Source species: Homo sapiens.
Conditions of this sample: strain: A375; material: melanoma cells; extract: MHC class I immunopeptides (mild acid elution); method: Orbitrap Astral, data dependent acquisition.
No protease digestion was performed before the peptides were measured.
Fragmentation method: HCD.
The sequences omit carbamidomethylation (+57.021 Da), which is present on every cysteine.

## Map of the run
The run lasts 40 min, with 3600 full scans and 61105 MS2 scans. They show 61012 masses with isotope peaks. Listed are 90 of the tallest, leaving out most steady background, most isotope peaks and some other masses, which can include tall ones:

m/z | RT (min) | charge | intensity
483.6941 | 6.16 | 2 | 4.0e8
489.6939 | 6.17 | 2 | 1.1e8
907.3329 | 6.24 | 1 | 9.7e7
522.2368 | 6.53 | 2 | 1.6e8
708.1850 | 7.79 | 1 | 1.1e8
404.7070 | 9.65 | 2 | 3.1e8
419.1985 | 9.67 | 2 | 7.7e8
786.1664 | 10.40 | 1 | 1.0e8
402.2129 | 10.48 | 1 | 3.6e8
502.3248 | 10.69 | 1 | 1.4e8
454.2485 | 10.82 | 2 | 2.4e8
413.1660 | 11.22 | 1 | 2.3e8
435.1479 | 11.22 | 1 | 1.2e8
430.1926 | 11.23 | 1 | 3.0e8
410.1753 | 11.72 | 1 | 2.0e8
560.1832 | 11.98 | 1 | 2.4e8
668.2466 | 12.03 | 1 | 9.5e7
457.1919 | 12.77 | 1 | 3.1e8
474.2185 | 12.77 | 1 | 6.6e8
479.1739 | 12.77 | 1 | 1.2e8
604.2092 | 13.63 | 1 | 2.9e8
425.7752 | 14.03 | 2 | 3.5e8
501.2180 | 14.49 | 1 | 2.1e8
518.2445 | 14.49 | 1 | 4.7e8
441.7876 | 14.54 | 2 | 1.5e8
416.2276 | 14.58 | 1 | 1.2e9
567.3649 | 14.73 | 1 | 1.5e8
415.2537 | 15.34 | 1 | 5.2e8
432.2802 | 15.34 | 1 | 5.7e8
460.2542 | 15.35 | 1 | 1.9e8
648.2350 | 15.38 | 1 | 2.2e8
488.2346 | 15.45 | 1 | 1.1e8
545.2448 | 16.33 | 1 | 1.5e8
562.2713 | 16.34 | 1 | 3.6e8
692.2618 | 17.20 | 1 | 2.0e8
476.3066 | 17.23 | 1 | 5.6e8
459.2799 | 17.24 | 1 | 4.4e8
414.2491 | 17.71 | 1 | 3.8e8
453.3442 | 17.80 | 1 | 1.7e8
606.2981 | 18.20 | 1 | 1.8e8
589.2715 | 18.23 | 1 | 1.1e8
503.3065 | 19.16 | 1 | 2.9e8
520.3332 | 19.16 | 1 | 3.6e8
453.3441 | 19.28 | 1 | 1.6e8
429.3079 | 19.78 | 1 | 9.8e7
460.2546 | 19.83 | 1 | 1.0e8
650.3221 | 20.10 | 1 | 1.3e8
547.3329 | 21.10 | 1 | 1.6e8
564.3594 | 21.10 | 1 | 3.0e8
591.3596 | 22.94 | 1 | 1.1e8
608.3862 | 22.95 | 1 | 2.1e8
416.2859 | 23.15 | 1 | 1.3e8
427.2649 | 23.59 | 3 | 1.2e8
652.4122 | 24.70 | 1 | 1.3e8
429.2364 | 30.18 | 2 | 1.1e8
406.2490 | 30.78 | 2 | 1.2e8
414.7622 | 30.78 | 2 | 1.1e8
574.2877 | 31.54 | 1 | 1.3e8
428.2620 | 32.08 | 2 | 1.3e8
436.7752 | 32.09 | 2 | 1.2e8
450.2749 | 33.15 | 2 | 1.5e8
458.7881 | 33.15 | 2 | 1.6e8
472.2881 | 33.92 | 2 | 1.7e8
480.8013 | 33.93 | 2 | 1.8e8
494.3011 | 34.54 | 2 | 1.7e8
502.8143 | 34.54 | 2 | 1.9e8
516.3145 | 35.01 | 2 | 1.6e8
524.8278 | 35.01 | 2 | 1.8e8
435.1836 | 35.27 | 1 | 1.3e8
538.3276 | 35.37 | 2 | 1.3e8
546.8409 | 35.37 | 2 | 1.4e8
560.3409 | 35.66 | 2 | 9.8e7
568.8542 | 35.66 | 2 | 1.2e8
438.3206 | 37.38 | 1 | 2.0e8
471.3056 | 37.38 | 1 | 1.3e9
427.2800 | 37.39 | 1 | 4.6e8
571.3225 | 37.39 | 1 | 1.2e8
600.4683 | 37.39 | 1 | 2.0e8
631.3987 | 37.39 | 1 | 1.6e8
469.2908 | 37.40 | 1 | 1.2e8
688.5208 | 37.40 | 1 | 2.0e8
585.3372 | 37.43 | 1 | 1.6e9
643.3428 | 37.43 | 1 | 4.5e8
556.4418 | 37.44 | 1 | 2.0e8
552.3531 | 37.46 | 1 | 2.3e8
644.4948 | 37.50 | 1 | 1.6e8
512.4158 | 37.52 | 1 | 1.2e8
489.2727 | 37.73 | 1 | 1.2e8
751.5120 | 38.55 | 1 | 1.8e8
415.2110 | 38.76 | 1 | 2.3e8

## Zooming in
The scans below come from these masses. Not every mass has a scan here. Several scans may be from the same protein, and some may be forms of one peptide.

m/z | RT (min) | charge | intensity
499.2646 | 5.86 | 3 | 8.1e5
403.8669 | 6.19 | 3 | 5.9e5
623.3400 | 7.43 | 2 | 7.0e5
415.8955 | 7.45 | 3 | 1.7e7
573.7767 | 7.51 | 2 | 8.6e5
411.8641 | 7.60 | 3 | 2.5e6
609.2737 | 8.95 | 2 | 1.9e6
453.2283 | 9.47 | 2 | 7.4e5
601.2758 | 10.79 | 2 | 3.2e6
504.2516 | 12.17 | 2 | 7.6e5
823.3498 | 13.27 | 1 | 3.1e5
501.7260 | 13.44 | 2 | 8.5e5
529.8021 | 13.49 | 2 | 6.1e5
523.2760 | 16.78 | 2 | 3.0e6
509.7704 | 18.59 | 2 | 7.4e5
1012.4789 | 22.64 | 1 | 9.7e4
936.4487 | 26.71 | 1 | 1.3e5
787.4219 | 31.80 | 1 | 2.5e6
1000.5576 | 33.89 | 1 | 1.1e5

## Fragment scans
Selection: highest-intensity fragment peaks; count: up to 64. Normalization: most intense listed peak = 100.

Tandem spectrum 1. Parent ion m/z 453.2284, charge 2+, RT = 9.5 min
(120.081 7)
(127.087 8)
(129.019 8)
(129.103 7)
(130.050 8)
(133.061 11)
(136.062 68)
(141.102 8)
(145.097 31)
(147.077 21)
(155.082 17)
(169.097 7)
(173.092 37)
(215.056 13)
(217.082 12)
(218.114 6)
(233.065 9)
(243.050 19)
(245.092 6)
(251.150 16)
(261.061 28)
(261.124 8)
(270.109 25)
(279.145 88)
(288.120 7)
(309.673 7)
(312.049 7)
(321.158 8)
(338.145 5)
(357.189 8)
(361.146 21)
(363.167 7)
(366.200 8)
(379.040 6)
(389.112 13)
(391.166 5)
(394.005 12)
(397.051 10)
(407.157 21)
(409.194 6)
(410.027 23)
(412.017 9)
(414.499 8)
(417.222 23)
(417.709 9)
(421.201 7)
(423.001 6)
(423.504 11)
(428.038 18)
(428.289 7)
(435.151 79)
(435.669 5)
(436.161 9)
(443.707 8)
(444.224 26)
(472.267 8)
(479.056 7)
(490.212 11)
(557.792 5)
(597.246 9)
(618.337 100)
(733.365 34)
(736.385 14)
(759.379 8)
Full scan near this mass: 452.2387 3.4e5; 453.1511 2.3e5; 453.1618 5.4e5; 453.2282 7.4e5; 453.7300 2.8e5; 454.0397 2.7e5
Suggested sequence: ATDPRFAQ
Match probability: 99%
Competing matches: n/a
Labelled peaks:
ion	m/z
F immonium	120.081
y1-NH3	130.050
a2	145.097
y1	147.077
b2-H2O	155.082
b2	173.092
y2	218.114
b3-H2O	270.109
b3	288.120
y5(2+)	309.673
y7-NH3(2+)	409.194
y7(2+)	417.709
p-H2O(2+)	444.224
internal PRFA	472.267
y5	618.337
y6	733.365
b7	759.379

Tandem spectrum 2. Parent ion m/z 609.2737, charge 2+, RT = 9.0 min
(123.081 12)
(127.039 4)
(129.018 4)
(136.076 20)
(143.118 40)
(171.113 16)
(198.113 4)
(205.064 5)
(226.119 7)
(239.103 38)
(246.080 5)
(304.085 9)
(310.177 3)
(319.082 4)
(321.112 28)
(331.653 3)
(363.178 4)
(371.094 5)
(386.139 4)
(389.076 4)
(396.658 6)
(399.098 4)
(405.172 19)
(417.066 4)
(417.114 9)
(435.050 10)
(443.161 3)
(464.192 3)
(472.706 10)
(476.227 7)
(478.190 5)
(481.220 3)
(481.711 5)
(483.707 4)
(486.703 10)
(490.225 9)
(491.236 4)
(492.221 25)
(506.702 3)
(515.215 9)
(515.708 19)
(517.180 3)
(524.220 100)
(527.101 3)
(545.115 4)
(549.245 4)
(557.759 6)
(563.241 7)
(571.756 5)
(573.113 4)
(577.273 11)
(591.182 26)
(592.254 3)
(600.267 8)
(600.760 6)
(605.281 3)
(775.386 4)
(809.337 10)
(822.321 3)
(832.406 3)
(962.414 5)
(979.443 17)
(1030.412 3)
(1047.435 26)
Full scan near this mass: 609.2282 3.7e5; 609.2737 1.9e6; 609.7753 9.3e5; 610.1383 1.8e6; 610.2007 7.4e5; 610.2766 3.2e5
Suggested sequence: GLPQHQNGM(ox)YG
Match probability: 99%
Competing matches: n/a
Labelled peaks:
ion	m/z
Y immonium	136.076
a2	143.118
b2	171.113
internal GM(ox)	205.064
internal PQ	226.119
y2	239.103
internal PQH	363.178
y3	386.139
y4	443.161
b9-H2O(2+)	481.220
b9-NH3(2+)	481.711
b9(2+)	490.225
internal PQHQ	491.236
y9-CH4SO(2+)	492.221
y9-NH3(2+)	515.708
y9(2+)	524.220
b10-NH3(2+)	563.241
b10(2+)	571.756
p-CH4SO(2+)	577.273
p-H2O(2+)	600.267
p-NH3(2+)	600.760
internal PQHQN	605.281
b7	775.386
y7	822.321
b8	832.406
b9-NH3	962.414
b9	979.443
y9-NH3	1030.412
y9	1047.435

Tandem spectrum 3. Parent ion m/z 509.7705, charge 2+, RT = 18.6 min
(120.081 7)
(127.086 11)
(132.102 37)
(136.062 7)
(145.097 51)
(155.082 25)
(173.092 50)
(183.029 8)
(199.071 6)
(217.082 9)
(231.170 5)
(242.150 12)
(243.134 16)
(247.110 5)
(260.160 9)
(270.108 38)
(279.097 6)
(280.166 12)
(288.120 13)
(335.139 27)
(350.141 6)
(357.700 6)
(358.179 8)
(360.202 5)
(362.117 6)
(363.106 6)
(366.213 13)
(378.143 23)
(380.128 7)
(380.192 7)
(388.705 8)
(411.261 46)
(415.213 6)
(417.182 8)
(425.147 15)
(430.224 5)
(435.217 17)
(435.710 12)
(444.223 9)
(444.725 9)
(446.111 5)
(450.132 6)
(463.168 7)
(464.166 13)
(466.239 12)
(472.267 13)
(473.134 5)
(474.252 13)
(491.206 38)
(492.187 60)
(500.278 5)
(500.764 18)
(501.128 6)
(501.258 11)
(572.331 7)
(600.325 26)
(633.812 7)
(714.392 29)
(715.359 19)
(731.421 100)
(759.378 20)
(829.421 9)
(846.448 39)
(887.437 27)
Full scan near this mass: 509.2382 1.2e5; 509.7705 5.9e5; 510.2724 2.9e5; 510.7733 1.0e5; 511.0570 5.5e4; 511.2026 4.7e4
Against scan 1, the neutral mass is about 113.08 Da heavier. Recurring here: that scan's b2, b3 and b7. Moved by the same mass, divided by the ion's charge: scan 1's y1 to 260.160 (y2 here), y5 to 731.421 (y6 here), y5(2+) to 366.213 (y6(2+) here), y6 to 846.448 (y7 here), y7(2+) to 474.252 (y8(2+) here).
Suggested sequence: ATDPRFAQL
Match probability: 99%
Competing matches: n/a
Labelled peaks:
ion	m/z
F immonium	120.081
y1	132.102
a2	145.097
b2-H2O	155.082
b2	173.092
internal TD-H2O	199.071
internal TD	217.082
y2-H2O	242.150
y2-NH3	243.134
y2	260.160
b3-H2O	270.108
b3	288.120
y6-NH3(2+)	357.700
y6(2+)	366.213
b7(2+)	380.192
y7-NH3(2+)	415.213
b8-H2O(2+)	435.217
b8-NH3(2+)	435.710
b8(2+)	444.223
b8(2+) iso1	444.725
internal PRFA	472.267
y8(2+)	474.252
p-H2O(2+)	500.764
p-NH3(2+)	501.258
internal PRFAQ	600.325
y6-NH3	714.392
y6	731.421
b7	759.378
y7-NH3	829.421
y7	846.448
b8	887.437

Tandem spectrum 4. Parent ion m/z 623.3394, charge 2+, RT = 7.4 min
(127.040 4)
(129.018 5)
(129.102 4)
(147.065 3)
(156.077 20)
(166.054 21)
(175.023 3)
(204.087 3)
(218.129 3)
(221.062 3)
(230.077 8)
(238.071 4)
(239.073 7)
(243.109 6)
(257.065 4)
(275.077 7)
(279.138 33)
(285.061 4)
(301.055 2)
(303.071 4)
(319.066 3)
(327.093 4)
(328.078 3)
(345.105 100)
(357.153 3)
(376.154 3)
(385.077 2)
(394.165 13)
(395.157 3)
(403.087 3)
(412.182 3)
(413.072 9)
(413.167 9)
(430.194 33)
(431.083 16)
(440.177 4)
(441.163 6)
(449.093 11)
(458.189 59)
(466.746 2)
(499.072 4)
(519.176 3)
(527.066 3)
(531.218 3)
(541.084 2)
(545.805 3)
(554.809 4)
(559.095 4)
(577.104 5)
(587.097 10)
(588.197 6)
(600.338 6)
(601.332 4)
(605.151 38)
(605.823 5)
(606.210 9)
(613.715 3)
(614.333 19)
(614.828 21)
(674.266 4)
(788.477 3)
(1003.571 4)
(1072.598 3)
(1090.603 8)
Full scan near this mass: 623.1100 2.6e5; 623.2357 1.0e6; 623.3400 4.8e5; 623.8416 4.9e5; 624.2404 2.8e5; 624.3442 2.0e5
Suggested sequence: IKNRLYTNSH
Match probability: 90%
Competing matches: n/a
Labelled peaks:
ion	m/z
y1	156.077
y2	243.109
y3	357.153
b9(2+)	545.805
p-H2O(2+)	614.333
p-NH3(2+)	614.828
b6	788.477
b8	1003.571
b9-H2O	1072.598
b9	1090.603

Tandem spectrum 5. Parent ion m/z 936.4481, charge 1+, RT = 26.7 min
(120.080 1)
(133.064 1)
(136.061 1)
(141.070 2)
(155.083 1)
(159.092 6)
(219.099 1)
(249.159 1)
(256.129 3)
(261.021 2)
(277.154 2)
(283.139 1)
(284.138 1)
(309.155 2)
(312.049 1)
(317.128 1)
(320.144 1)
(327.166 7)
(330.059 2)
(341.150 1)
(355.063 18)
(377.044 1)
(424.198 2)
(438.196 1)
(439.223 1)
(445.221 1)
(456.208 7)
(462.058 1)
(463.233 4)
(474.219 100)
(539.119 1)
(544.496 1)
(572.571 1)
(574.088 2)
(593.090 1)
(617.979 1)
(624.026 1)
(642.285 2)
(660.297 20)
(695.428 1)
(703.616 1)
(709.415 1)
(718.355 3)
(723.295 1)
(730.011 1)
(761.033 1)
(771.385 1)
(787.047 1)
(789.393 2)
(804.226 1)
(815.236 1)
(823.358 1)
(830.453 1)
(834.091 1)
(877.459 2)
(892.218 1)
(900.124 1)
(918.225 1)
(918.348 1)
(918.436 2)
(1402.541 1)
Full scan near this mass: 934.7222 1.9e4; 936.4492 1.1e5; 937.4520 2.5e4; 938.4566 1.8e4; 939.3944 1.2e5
Suggested sequence: LYWPGTAE
Match probability: 99%
Competing matches: n/a
Labelled peaks:
ion	m/z
internal PG	155.083
W immonium	159.092
y2	219.099
a2	249.159
internal PGT	256.129
b2	277.154
internal WP	284.138
y3	320.144
internal PGTA	327.166
y5-H2O	456.208
b3	463.233
y5	474.219
y6-H2O	642.285
y6	660.297
b6	718.355
b7-H2O	771.385
b7	789.393
y7	823.358
p-H2O	918.436

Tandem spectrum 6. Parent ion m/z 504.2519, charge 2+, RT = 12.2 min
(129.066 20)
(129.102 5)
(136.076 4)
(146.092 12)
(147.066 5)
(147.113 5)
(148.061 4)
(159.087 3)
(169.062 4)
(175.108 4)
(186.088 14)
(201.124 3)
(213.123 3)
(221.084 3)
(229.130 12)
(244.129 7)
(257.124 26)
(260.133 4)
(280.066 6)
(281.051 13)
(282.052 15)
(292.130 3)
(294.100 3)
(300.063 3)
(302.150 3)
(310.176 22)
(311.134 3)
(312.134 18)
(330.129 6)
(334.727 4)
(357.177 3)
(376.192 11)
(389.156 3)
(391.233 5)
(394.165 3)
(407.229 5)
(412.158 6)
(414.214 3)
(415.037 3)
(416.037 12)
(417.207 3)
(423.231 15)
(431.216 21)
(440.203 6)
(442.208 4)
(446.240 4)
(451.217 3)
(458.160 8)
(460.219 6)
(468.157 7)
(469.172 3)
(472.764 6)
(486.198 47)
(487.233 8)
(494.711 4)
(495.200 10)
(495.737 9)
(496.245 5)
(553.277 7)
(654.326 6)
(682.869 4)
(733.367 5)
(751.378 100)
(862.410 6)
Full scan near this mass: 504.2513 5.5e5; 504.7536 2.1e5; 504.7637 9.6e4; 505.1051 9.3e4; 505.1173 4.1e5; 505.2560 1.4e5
Suggested sequence: AGQPTGWYK
Match probability: 99%
Competing matches: n/a
Labelled peaks:
ion	m/z
b2	129.066
y1-H2O	129.102
Y immonium	136.076
y1	147.113
internal GQ	186.088
a3	229.130
b3	257.124
y2	310.176
y6(2+)	376.192
y7-H2O(2+)	431.216
internal PTGW	442.208
y8-NH3(2+)	460.219
p-NH3(2+)	495.737
p-NH3(2+) iso1	496.245
y4	553.277
y5	654.326
y6-H2O	733.367
y6	751.378
y7-NH3	862.410

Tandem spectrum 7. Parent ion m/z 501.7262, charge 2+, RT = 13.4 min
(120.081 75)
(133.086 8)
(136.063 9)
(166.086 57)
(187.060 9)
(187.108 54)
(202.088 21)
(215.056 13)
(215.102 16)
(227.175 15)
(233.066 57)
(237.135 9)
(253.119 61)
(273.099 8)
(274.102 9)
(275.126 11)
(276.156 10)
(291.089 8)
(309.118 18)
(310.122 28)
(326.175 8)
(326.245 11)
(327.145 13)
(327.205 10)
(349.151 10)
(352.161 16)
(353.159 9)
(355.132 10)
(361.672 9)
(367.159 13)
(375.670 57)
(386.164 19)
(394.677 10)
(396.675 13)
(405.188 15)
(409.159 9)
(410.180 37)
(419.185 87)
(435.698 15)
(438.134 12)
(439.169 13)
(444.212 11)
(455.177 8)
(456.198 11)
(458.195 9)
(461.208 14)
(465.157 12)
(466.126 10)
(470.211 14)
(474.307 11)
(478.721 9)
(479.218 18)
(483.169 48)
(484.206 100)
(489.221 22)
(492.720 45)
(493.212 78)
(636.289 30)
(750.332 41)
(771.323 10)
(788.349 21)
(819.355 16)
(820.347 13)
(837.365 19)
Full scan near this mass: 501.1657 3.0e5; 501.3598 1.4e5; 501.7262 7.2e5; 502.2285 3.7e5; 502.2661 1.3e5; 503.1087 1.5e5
Suggested sequence: DVHHFNSF
Match probability: 99%
Competing matches: n/a
Labelled peaks:
ion	m/z
F immonium	120.081
y1	166.086
a2	187.108
b2	215.102
internal VH	237.135
y2	253.119
internal HH	275.126
y3-H2O	349.151
b3	352.161
b3 iso1	353.159
y3	367.159
b6(2+)	375.670
y6-NH3(2+)	386.164
y6(2+)	394.677
b7-H2O(2+)	410.180
b7(2+)	419.185
y7-NH3(2+)	435.698
y7(2+)	444.212
b4	489.221
p-H2O(2+)	492.720
p-NH3(2+)	493.212
b5	636.289
b6	750.332
y6-NH3	771.323
y6	788.349
b7-H2O	819.355
b7-H2O iso1	820.347
b7	837.365

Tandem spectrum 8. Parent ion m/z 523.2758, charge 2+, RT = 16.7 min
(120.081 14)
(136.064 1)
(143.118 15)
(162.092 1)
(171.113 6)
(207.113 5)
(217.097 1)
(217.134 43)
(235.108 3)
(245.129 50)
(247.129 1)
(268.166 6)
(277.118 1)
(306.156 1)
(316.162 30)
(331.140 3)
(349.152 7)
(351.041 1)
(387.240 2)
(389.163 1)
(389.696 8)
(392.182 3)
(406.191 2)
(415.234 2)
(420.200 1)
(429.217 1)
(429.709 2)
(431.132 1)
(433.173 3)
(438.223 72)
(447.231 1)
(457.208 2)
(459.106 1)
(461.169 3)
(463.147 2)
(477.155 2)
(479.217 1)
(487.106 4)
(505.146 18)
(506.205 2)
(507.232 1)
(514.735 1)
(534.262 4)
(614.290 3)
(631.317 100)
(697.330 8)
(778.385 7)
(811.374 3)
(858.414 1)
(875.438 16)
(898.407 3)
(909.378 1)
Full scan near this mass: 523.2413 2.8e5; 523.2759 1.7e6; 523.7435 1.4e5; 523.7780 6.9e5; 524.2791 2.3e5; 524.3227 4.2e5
Suggested sequence: GIPFPSGRTN
Match probability: 95%
Competing matches: n/a
Labelled peaks:
ion	m/z
F immonium	120.081
a2	143.118
b2	171.113
internal PF-CO	217.134
internal PF	245.129
b3	268.166
y6(2+)	316.162
a4	387.240
y7(2+)	389.696
b4	415.234
y4-H2O	429.217
y8-NH3(2+)	429.709
y8(2+)	438.223
y4	447.231
y5	534.262
y6-NH3	614.290
y6	631.317
y7	778.385
y8-NH3	858.414
y8	875.438

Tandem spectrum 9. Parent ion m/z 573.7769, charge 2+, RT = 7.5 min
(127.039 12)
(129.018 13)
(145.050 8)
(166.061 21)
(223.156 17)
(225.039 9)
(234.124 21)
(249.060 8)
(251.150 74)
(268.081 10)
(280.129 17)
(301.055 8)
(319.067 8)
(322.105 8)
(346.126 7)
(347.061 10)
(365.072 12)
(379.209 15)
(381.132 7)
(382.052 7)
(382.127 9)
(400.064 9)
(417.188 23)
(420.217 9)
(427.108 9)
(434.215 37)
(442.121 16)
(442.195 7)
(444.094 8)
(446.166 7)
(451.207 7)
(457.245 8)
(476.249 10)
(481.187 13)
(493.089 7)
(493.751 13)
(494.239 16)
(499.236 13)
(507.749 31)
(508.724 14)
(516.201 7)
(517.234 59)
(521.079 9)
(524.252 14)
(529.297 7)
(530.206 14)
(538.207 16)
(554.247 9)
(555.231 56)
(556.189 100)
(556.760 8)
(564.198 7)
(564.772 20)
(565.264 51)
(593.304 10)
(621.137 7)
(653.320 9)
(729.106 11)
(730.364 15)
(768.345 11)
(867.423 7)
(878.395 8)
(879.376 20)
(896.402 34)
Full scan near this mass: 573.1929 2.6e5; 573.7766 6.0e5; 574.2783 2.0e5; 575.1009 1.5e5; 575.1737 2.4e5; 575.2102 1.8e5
Suggested sequence: LHQDVHHFN
Match probability: 99%
Competing matches: n/a
Labelled peaks:
ion	m/z
a2	223.156
b2	251.150
y2	280.129
b3	379.209
y3	417.188
b7(2+)	434.215
b4	494.239
b8-NH3(2+)	499.236
b8(2+)	507.749
y8-NH3(2+)	508.724
y8(2+)	517.234
y4	554.247
p-H2O(2+)	564.772
p-NH3(2+)	565.264
b5	593.304
y5	653.320
b6	730.364
y6	768.345
b7	867.423
y7-H2O	878.395
y7-NH3	879.376
y7	896.402

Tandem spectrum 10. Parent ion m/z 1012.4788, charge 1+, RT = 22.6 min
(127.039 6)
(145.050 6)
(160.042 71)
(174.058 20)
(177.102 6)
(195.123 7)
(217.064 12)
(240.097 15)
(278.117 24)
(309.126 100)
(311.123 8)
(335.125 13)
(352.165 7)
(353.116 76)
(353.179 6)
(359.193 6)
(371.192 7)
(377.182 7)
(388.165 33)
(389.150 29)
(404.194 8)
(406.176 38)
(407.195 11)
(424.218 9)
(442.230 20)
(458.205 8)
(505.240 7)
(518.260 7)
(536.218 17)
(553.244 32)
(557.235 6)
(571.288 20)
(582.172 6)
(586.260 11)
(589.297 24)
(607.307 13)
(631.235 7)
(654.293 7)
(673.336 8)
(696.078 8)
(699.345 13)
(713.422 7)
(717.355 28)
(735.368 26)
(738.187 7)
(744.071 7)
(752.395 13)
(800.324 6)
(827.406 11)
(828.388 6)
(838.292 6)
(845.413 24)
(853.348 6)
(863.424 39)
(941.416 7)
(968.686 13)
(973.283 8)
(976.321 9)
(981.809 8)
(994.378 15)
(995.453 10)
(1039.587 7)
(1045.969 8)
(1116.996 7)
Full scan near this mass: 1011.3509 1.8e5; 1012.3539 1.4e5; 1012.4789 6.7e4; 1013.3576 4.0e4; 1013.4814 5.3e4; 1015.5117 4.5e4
Suggested sequence: ASLSTFQQM
Match probability: 99%
Competing matches: n/a
Labelled peaks:
ion	m/z
y2	278.117
b4	359.193
internal TFQ	377.182
y3-H2O	388.165
internal FQQ	404.194
y3	406.176
b5-H2O	442.230
internal TFQQ	505.240
y4-NH3	536.218
y4	553.244
b6-H2O	589.297
b6	607.307
y5	654.293
b7-H2O	717.355
b7	735.368
b8-H2O	845.413
b8	863.424
p-NH3	995.453

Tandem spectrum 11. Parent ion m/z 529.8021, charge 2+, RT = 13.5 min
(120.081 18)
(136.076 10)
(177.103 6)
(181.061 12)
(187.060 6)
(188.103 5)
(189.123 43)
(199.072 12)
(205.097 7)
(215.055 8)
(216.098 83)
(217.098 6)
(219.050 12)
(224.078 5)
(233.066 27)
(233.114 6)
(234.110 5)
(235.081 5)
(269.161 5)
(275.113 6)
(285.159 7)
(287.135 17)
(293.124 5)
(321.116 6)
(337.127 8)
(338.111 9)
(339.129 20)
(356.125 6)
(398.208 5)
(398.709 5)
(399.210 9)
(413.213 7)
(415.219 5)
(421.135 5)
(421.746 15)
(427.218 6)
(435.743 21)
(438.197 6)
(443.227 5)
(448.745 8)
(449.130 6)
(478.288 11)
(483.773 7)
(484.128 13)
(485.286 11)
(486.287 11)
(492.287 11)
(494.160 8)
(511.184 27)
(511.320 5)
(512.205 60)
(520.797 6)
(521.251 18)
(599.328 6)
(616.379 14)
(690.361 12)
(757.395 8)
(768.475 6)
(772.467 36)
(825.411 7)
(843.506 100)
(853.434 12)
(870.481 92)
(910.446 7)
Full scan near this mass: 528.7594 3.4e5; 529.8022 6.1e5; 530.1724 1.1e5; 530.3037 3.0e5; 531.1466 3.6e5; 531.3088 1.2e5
Suggested sequence: SQAGVRTGIIG
Match probability: 99%
Competing matches: n/a
Labelled peaks:
ion	m/z
a2	188.103
y2	189.123
b2-NH3	199.072
b2	216.098
b2 iso1	217.098
b3	287.135
b9(2+)	435.743
b5	443.227
b10-NH3(2+)	483.773
y10(2+)	486.287
b10(2+)	492.287
p-H2O(2+)	520.797
b6	599.328
y6	616.379
b8	757.395
y8	772.467
y9	843.506
b9	870.481

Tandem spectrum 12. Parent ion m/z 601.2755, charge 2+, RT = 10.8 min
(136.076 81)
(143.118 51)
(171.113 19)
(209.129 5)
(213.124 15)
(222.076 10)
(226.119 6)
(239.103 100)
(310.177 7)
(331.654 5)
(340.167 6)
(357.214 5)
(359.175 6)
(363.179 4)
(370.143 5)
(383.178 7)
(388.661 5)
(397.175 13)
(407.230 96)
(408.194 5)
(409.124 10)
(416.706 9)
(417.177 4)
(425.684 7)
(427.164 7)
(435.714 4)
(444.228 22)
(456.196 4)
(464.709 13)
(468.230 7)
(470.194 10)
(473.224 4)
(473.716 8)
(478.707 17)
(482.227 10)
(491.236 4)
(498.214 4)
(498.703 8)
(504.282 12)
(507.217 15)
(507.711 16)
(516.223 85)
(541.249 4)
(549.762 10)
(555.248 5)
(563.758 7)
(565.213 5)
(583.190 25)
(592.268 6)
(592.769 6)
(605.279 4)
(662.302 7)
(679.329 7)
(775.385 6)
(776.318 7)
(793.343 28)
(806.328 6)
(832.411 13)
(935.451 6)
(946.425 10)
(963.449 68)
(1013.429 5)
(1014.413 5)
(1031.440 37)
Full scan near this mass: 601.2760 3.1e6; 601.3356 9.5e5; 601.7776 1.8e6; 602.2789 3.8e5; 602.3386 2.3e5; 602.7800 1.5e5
Against scan 2, this peptide measures about 16.00 Da lighter. Shared peaks include that scan's b2, b7, b8 and y2. Shifted by that mass, divided by the ion's charge: scan 2's b9 to 963.449, b9(2+) to 482.227, b10(2+) to 563.758, y3 to 370.143, y4 to 427.164.
Suggested sequence: GLPQHQNGMYG
Match probability: 99%
Competing matches: n/a
Labelled peaks:
ion	m/z
Y immonium	136.076
a2	143.118
b2	171.113
internal PQ	226.119
y2	239.103
internal PQH	363.179
y3	370.143
b8-NH3(2+)	408.194
b8(2+)	416.706
y4	427.164
b9-H2O(2+)	473.224
b9-NH3(2+)	473.716
b9(2+)	482.227
internal PQHQ	491.236
y9-NH3(2+)	507.711
y9(2+)	516.223
b10-NH3(2+)	555.248
b10(2+)	563.758
p-H2O(2+)	592.268
p-NH3(2+)	592.769
internal PQHQN	605.279
internal PQHQNG	662.302
b7	775.385
y7	806.328
b8	832.411
a9	935.451
b9-NH3	946.425
b9	963.449
y9-NH3	1014.413
y9	1031.440

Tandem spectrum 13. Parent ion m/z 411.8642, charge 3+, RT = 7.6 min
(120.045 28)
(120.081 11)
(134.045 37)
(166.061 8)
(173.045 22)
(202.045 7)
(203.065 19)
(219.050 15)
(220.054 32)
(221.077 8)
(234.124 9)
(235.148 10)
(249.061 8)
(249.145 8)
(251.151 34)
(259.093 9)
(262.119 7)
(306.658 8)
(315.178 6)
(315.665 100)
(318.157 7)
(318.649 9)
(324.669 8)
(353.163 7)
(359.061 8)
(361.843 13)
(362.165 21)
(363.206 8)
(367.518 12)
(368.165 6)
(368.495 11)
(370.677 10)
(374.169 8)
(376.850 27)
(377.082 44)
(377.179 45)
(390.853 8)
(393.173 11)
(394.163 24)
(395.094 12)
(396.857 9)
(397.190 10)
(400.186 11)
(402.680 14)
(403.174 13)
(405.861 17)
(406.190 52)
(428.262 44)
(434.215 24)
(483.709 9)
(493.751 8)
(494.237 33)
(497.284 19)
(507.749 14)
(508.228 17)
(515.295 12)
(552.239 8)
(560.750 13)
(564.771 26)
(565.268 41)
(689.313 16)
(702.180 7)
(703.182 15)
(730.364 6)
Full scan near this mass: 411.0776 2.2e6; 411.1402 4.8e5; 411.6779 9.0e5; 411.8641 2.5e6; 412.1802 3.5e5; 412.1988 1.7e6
Relative to scan 9, this peptide measures about 87.03 Da heavier. Recurring here: that scan's b2, b4, b6, b7(2+) and b8(2+). Shifted by that mass, divided by the ion's charge: scan 9's y8(2+) to 560.750 (y9(2+) here).
Suggested sequence: LHQDVHHFNS
Match probability: 99%
Competing matches: n/a
Labelled peaks:
ion	m/z
F immonium	120.081
y2-NH3	203.065
b2	251.151
y6-NH3(2+)	362.165
y6(2+)	370.677
y9(3+)	374.169
p-H2O(3+)	405.861
p-NH3(3+)	406.190
b7(2+)	434.215
y8-NH3(2+)	483.709
b4	494.237
b8(2+)	507.749
y9-NH3(2+)	552.239
y9(2+)	560.750
b9(2+)	564.771
b6	730.364

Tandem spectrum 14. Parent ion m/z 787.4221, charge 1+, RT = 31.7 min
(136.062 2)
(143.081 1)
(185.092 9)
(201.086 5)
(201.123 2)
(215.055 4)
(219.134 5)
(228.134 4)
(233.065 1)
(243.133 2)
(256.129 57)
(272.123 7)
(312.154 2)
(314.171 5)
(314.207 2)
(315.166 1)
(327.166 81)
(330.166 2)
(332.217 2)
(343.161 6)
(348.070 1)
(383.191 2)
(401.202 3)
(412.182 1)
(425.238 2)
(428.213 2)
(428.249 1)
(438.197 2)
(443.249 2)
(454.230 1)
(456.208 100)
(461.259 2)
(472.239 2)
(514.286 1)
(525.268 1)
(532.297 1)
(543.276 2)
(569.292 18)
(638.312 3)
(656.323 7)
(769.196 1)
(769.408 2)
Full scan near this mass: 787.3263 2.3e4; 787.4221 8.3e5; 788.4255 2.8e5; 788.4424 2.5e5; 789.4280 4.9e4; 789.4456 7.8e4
Suggested sequence: (ac)-AAAAELSL
Match probability: 99%
Competing matches: n/a
Labelled peaks:
ion	m/z
internal AA	143.081
b2	185.092
internal AE	201.086
y2-H2O	201.123
y2	219.134
a3	228.134
internal EL	243.133
b3	256.129
internal AAE	272.123
internal ELS-H2O	312.154
internal AEL	314.171
y3-H2O	314.207
b4	327.166
internal ELS	330.166
y3	332.217
internal AAAE	343.161
internal AELS	401.202
a5	428.213
b5-H2O	438.197
y4-H2O	443.249
b5	456.208
y4	461.259
y5-H2O	514.286
y5	532.297
b6	569.292
b7-H2O	638.312
b7	656.323
p-H2O	769.408

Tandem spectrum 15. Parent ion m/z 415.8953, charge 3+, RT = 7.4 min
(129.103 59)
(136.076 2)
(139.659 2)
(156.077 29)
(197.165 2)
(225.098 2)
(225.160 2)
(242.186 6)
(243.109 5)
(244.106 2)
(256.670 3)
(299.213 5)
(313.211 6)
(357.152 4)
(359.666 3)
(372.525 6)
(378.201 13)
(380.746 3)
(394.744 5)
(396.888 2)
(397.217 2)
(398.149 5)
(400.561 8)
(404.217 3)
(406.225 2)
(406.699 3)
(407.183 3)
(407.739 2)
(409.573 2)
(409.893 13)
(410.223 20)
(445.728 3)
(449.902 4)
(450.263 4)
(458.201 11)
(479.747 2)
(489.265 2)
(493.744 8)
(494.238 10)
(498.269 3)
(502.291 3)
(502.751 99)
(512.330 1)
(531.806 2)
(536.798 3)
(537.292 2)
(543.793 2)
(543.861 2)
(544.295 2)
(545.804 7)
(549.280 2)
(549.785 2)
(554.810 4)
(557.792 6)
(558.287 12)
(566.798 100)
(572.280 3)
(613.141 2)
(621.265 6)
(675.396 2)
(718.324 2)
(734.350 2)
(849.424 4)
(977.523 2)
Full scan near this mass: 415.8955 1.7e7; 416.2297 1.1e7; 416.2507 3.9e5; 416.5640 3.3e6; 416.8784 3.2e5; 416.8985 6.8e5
Same neutral mass as scan 4, in a different charge state and at about the same time. Recurring here: scan 4's b9(2+), y1, y2 and y3.
Suggested sequence: IKNRLYTNSH
Match probability: 99%
Competing matches: n/a
Labelled peaks:
ion	m/z
Y immonium	136.076
y1	156.077
y2-H2O	225.098
b2-NH3	225.160
b2	242.186
y2	243.109
b4(2+)	256.670
b5(2+)	313.211
y3	357.152
y9(3+)	378.201
b6(2+)	394.744
p-H2O(3+)	409.893
p-NH3(3+)	410.223
y7(2+)	445.728
y4	458.201
y8-H2O(2+)	493.744
y8-NH3(2+)	494.238
b8(2+)	502.291
y8(2+)	502.751
b4	512.330
b9-H2O(2+)	536.798
b9-NH3(2+)	537.292
b9(2+)	545.804
y9-H2O(2+)	557.792
y9-NH3(2+)	558.287
y9(2+)	566.798
y5	621.265
y6	734.350

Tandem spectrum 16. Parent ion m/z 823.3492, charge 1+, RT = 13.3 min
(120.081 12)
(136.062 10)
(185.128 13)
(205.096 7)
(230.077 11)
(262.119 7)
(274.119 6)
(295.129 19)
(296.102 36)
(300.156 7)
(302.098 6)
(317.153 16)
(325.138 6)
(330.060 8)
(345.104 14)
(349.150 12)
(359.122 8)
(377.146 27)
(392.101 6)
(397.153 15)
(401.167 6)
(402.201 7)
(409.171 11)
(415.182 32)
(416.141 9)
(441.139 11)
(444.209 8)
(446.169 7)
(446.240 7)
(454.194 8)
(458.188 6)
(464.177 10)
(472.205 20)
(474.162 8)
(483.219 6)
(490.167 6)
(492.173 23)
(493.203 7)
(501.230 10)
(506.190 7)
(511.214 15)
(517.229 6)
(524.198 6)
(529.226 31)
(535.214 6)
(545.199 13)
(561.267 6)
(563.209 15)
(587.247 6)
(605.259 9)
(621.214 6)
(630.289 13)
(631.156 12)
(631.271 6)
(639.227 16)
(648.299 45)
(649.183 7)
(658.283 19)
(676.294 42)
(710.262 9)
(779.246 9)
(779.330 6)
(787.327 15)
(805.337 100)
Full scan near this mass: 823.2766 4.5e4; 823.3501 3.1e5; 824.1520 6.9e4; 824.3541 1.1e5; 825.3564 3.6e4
Suggested sequence: LADDGGFE
Match probability: 99%
Competing matches: n/a
Labelled peaks:
ion	m/z
F immonium	120.081
b2	185.128
internal GF	205.096
internal DGG	230.077
internal GGF	262.119
y2	295.129
b3	300.156
internal ADD	302.098
internal DDGG	345.104
internal ADDG	359.122
internal DGGF	377.146
y4	409.171
b4	415.182
a5	444.209
b5-H2O	454.194
b5	472.205
a6	501.230
y5-H2O	506.190
b6-H2O	511.214
y5	524.198
b6	529.226
y6-H2O	621.214
y6	639.227
a7	648.299
b7-H2O	658.283
b7	676.294
y7	710.262
p-H2O	805.337

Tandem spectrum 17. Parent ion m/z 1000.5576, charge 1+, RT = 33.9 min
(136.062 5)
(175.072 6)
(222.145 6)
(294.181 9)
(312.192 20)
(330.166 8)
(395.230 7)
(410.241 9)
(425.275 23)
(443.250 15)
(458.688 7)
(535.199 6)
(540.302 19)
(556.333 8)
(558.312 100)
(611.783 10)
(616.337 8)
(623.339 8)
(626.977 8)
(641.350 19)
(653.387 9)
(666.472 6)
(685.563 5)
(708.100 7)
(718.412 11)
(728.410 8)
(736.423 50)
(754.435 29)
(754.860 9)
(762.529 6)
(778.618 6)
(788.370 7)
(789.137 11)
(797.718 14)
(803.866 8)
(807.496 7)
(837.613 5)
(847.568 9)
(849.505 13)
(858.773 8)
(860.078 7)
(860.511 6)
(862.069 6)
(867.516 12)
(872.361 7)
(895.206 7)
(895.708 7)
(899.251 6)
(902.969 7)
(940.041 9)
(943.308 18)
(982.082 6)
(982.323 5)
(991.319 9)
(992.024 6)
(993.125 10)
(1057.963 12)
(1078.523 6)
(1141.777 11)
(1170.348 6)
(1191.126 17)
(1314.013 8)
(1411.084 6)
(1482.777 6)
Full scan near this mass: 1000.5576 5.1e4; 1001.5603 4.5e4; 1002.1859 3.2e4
Suggested sequence: LDLTPTILD
Match probability: 95%
Competing matches: n/a
Labelled peaks:
ion	m/z
internal LTP-H2O	294.181
internal LTP	312.192
internal DLT	330.166
internal PTIL	425.275
b4	443.250
b5	540.302
y5	558.312
b6-H2O	623.339
b6	641.350
b7-H2O	736.423
b7	754.435
b8-H2O	849.505
b8	867.516

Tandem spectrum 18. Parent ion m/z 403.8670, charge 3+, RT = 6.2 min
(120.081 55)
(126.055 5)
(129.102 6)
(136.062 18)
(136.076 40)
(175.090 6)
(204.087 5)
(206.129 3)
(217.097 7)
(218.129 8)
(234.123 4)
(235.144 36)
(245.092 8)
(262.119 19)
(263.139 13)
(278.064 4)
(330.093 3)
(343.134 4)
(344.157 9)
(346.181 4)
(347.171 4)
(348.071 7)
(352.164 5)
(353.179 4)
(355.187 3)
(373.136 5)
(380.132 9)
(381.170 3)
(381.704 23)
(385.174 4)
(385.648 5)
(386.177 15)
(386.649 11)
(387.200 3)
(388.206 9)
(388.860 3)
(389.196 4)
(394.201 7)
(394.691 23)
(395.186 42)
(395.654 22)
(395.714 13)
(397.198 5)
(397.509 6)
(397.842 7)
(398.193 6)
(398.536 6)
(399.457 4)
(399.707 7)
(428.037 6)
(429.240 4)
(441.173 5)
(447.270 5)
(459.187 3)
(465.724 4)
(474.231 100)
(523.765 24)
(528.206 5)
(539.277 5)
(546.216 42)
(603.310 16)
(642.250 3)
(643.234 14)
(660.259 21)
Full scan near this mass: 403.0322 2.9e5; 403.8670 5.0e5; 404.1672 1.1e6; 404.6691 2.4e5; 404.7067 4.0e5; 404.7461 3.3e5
Suggested sequence: YVGDEAQSKRG
Match probability: 90%
Competing matches: n/a
Labelled peaks:
ion	m/z
Y immonium	136.076
a2	235.144
b2	263.139
internal GDEA	373.136
y7(2+)	388.206
p-NH3(3+)	398.193
y4	447.270
y9(2+)	474.231
y10(2+)	523.765
b5-H2O	546.216

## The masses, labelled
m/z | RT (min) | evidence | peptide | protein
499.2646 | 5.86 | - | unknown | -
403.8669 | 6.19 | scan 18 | YVGDEAQSKRG | ACTG1 (or a close relative)
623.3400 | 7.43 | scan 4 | IKNRLYTNSH | EEF1E1
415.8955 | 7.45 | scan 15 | IKNRLYTNSH | EEF1E1
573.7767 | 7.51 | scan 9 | LHQDVHHFN | SGSH
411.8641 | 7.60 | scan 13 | LHQDVHHFNS | SGSH
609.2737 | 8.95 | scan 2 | GLPQHQNGM(ox)YG | SGSH
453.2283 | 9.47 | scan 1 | ATDPRFAQ | SGSH
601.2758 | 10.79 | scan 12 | GLPQHQNGMYG | SGSH
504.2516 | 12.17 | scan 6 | AGQPTGWYK | SGSH
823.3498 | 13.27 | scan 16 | LADDGGFE | SGSH
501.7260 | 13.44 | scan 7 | DVHHFNSF | SGSH
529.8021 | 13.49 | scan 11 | SQAGVRTGIIG | SGSH
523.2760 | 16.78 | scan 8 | GIPFPSGRTN | SGSH
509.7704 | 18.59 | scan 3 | ATDPRFAQL | SGSH
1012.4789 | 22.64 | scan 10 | ASLSTFQQM | ACTG1 (or a close relative)
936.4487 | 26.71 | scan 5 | LYWPGTAE | SGSH
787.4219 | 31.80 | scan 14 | (ac)-AAAAELSL | EEF1E1
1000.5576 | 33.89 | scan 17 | LDLTPTILD | SGSH

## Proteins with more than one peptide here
- Scans 1, 2, 3, 5, 6, 7, 8, 9, 11, 12, 13, 16 and 17: 12 peptides of N-sulphoglucosamine sulphohydrolase (SGSH, P51688). These scans cover residues 29-36, 80-101, 112-122, 275-292, 316-324, 417-425 and 452-460 of its 502 residues.
- Scans 4, 14 and 15: 2 peptides of Eukaryotic translation elongation factor 1 epsilon-1 (EEF1E1, O43324). These scans cover residues 2-9 and 165-174 of its 174 residues.
- Scans 10 and 18: 2 peptides of Actin, cytoplasmic 2 (ACTG1, P63261). These scans cover residues 53-63 and 347-355 of its 375 residues. Each could also come from a close relative.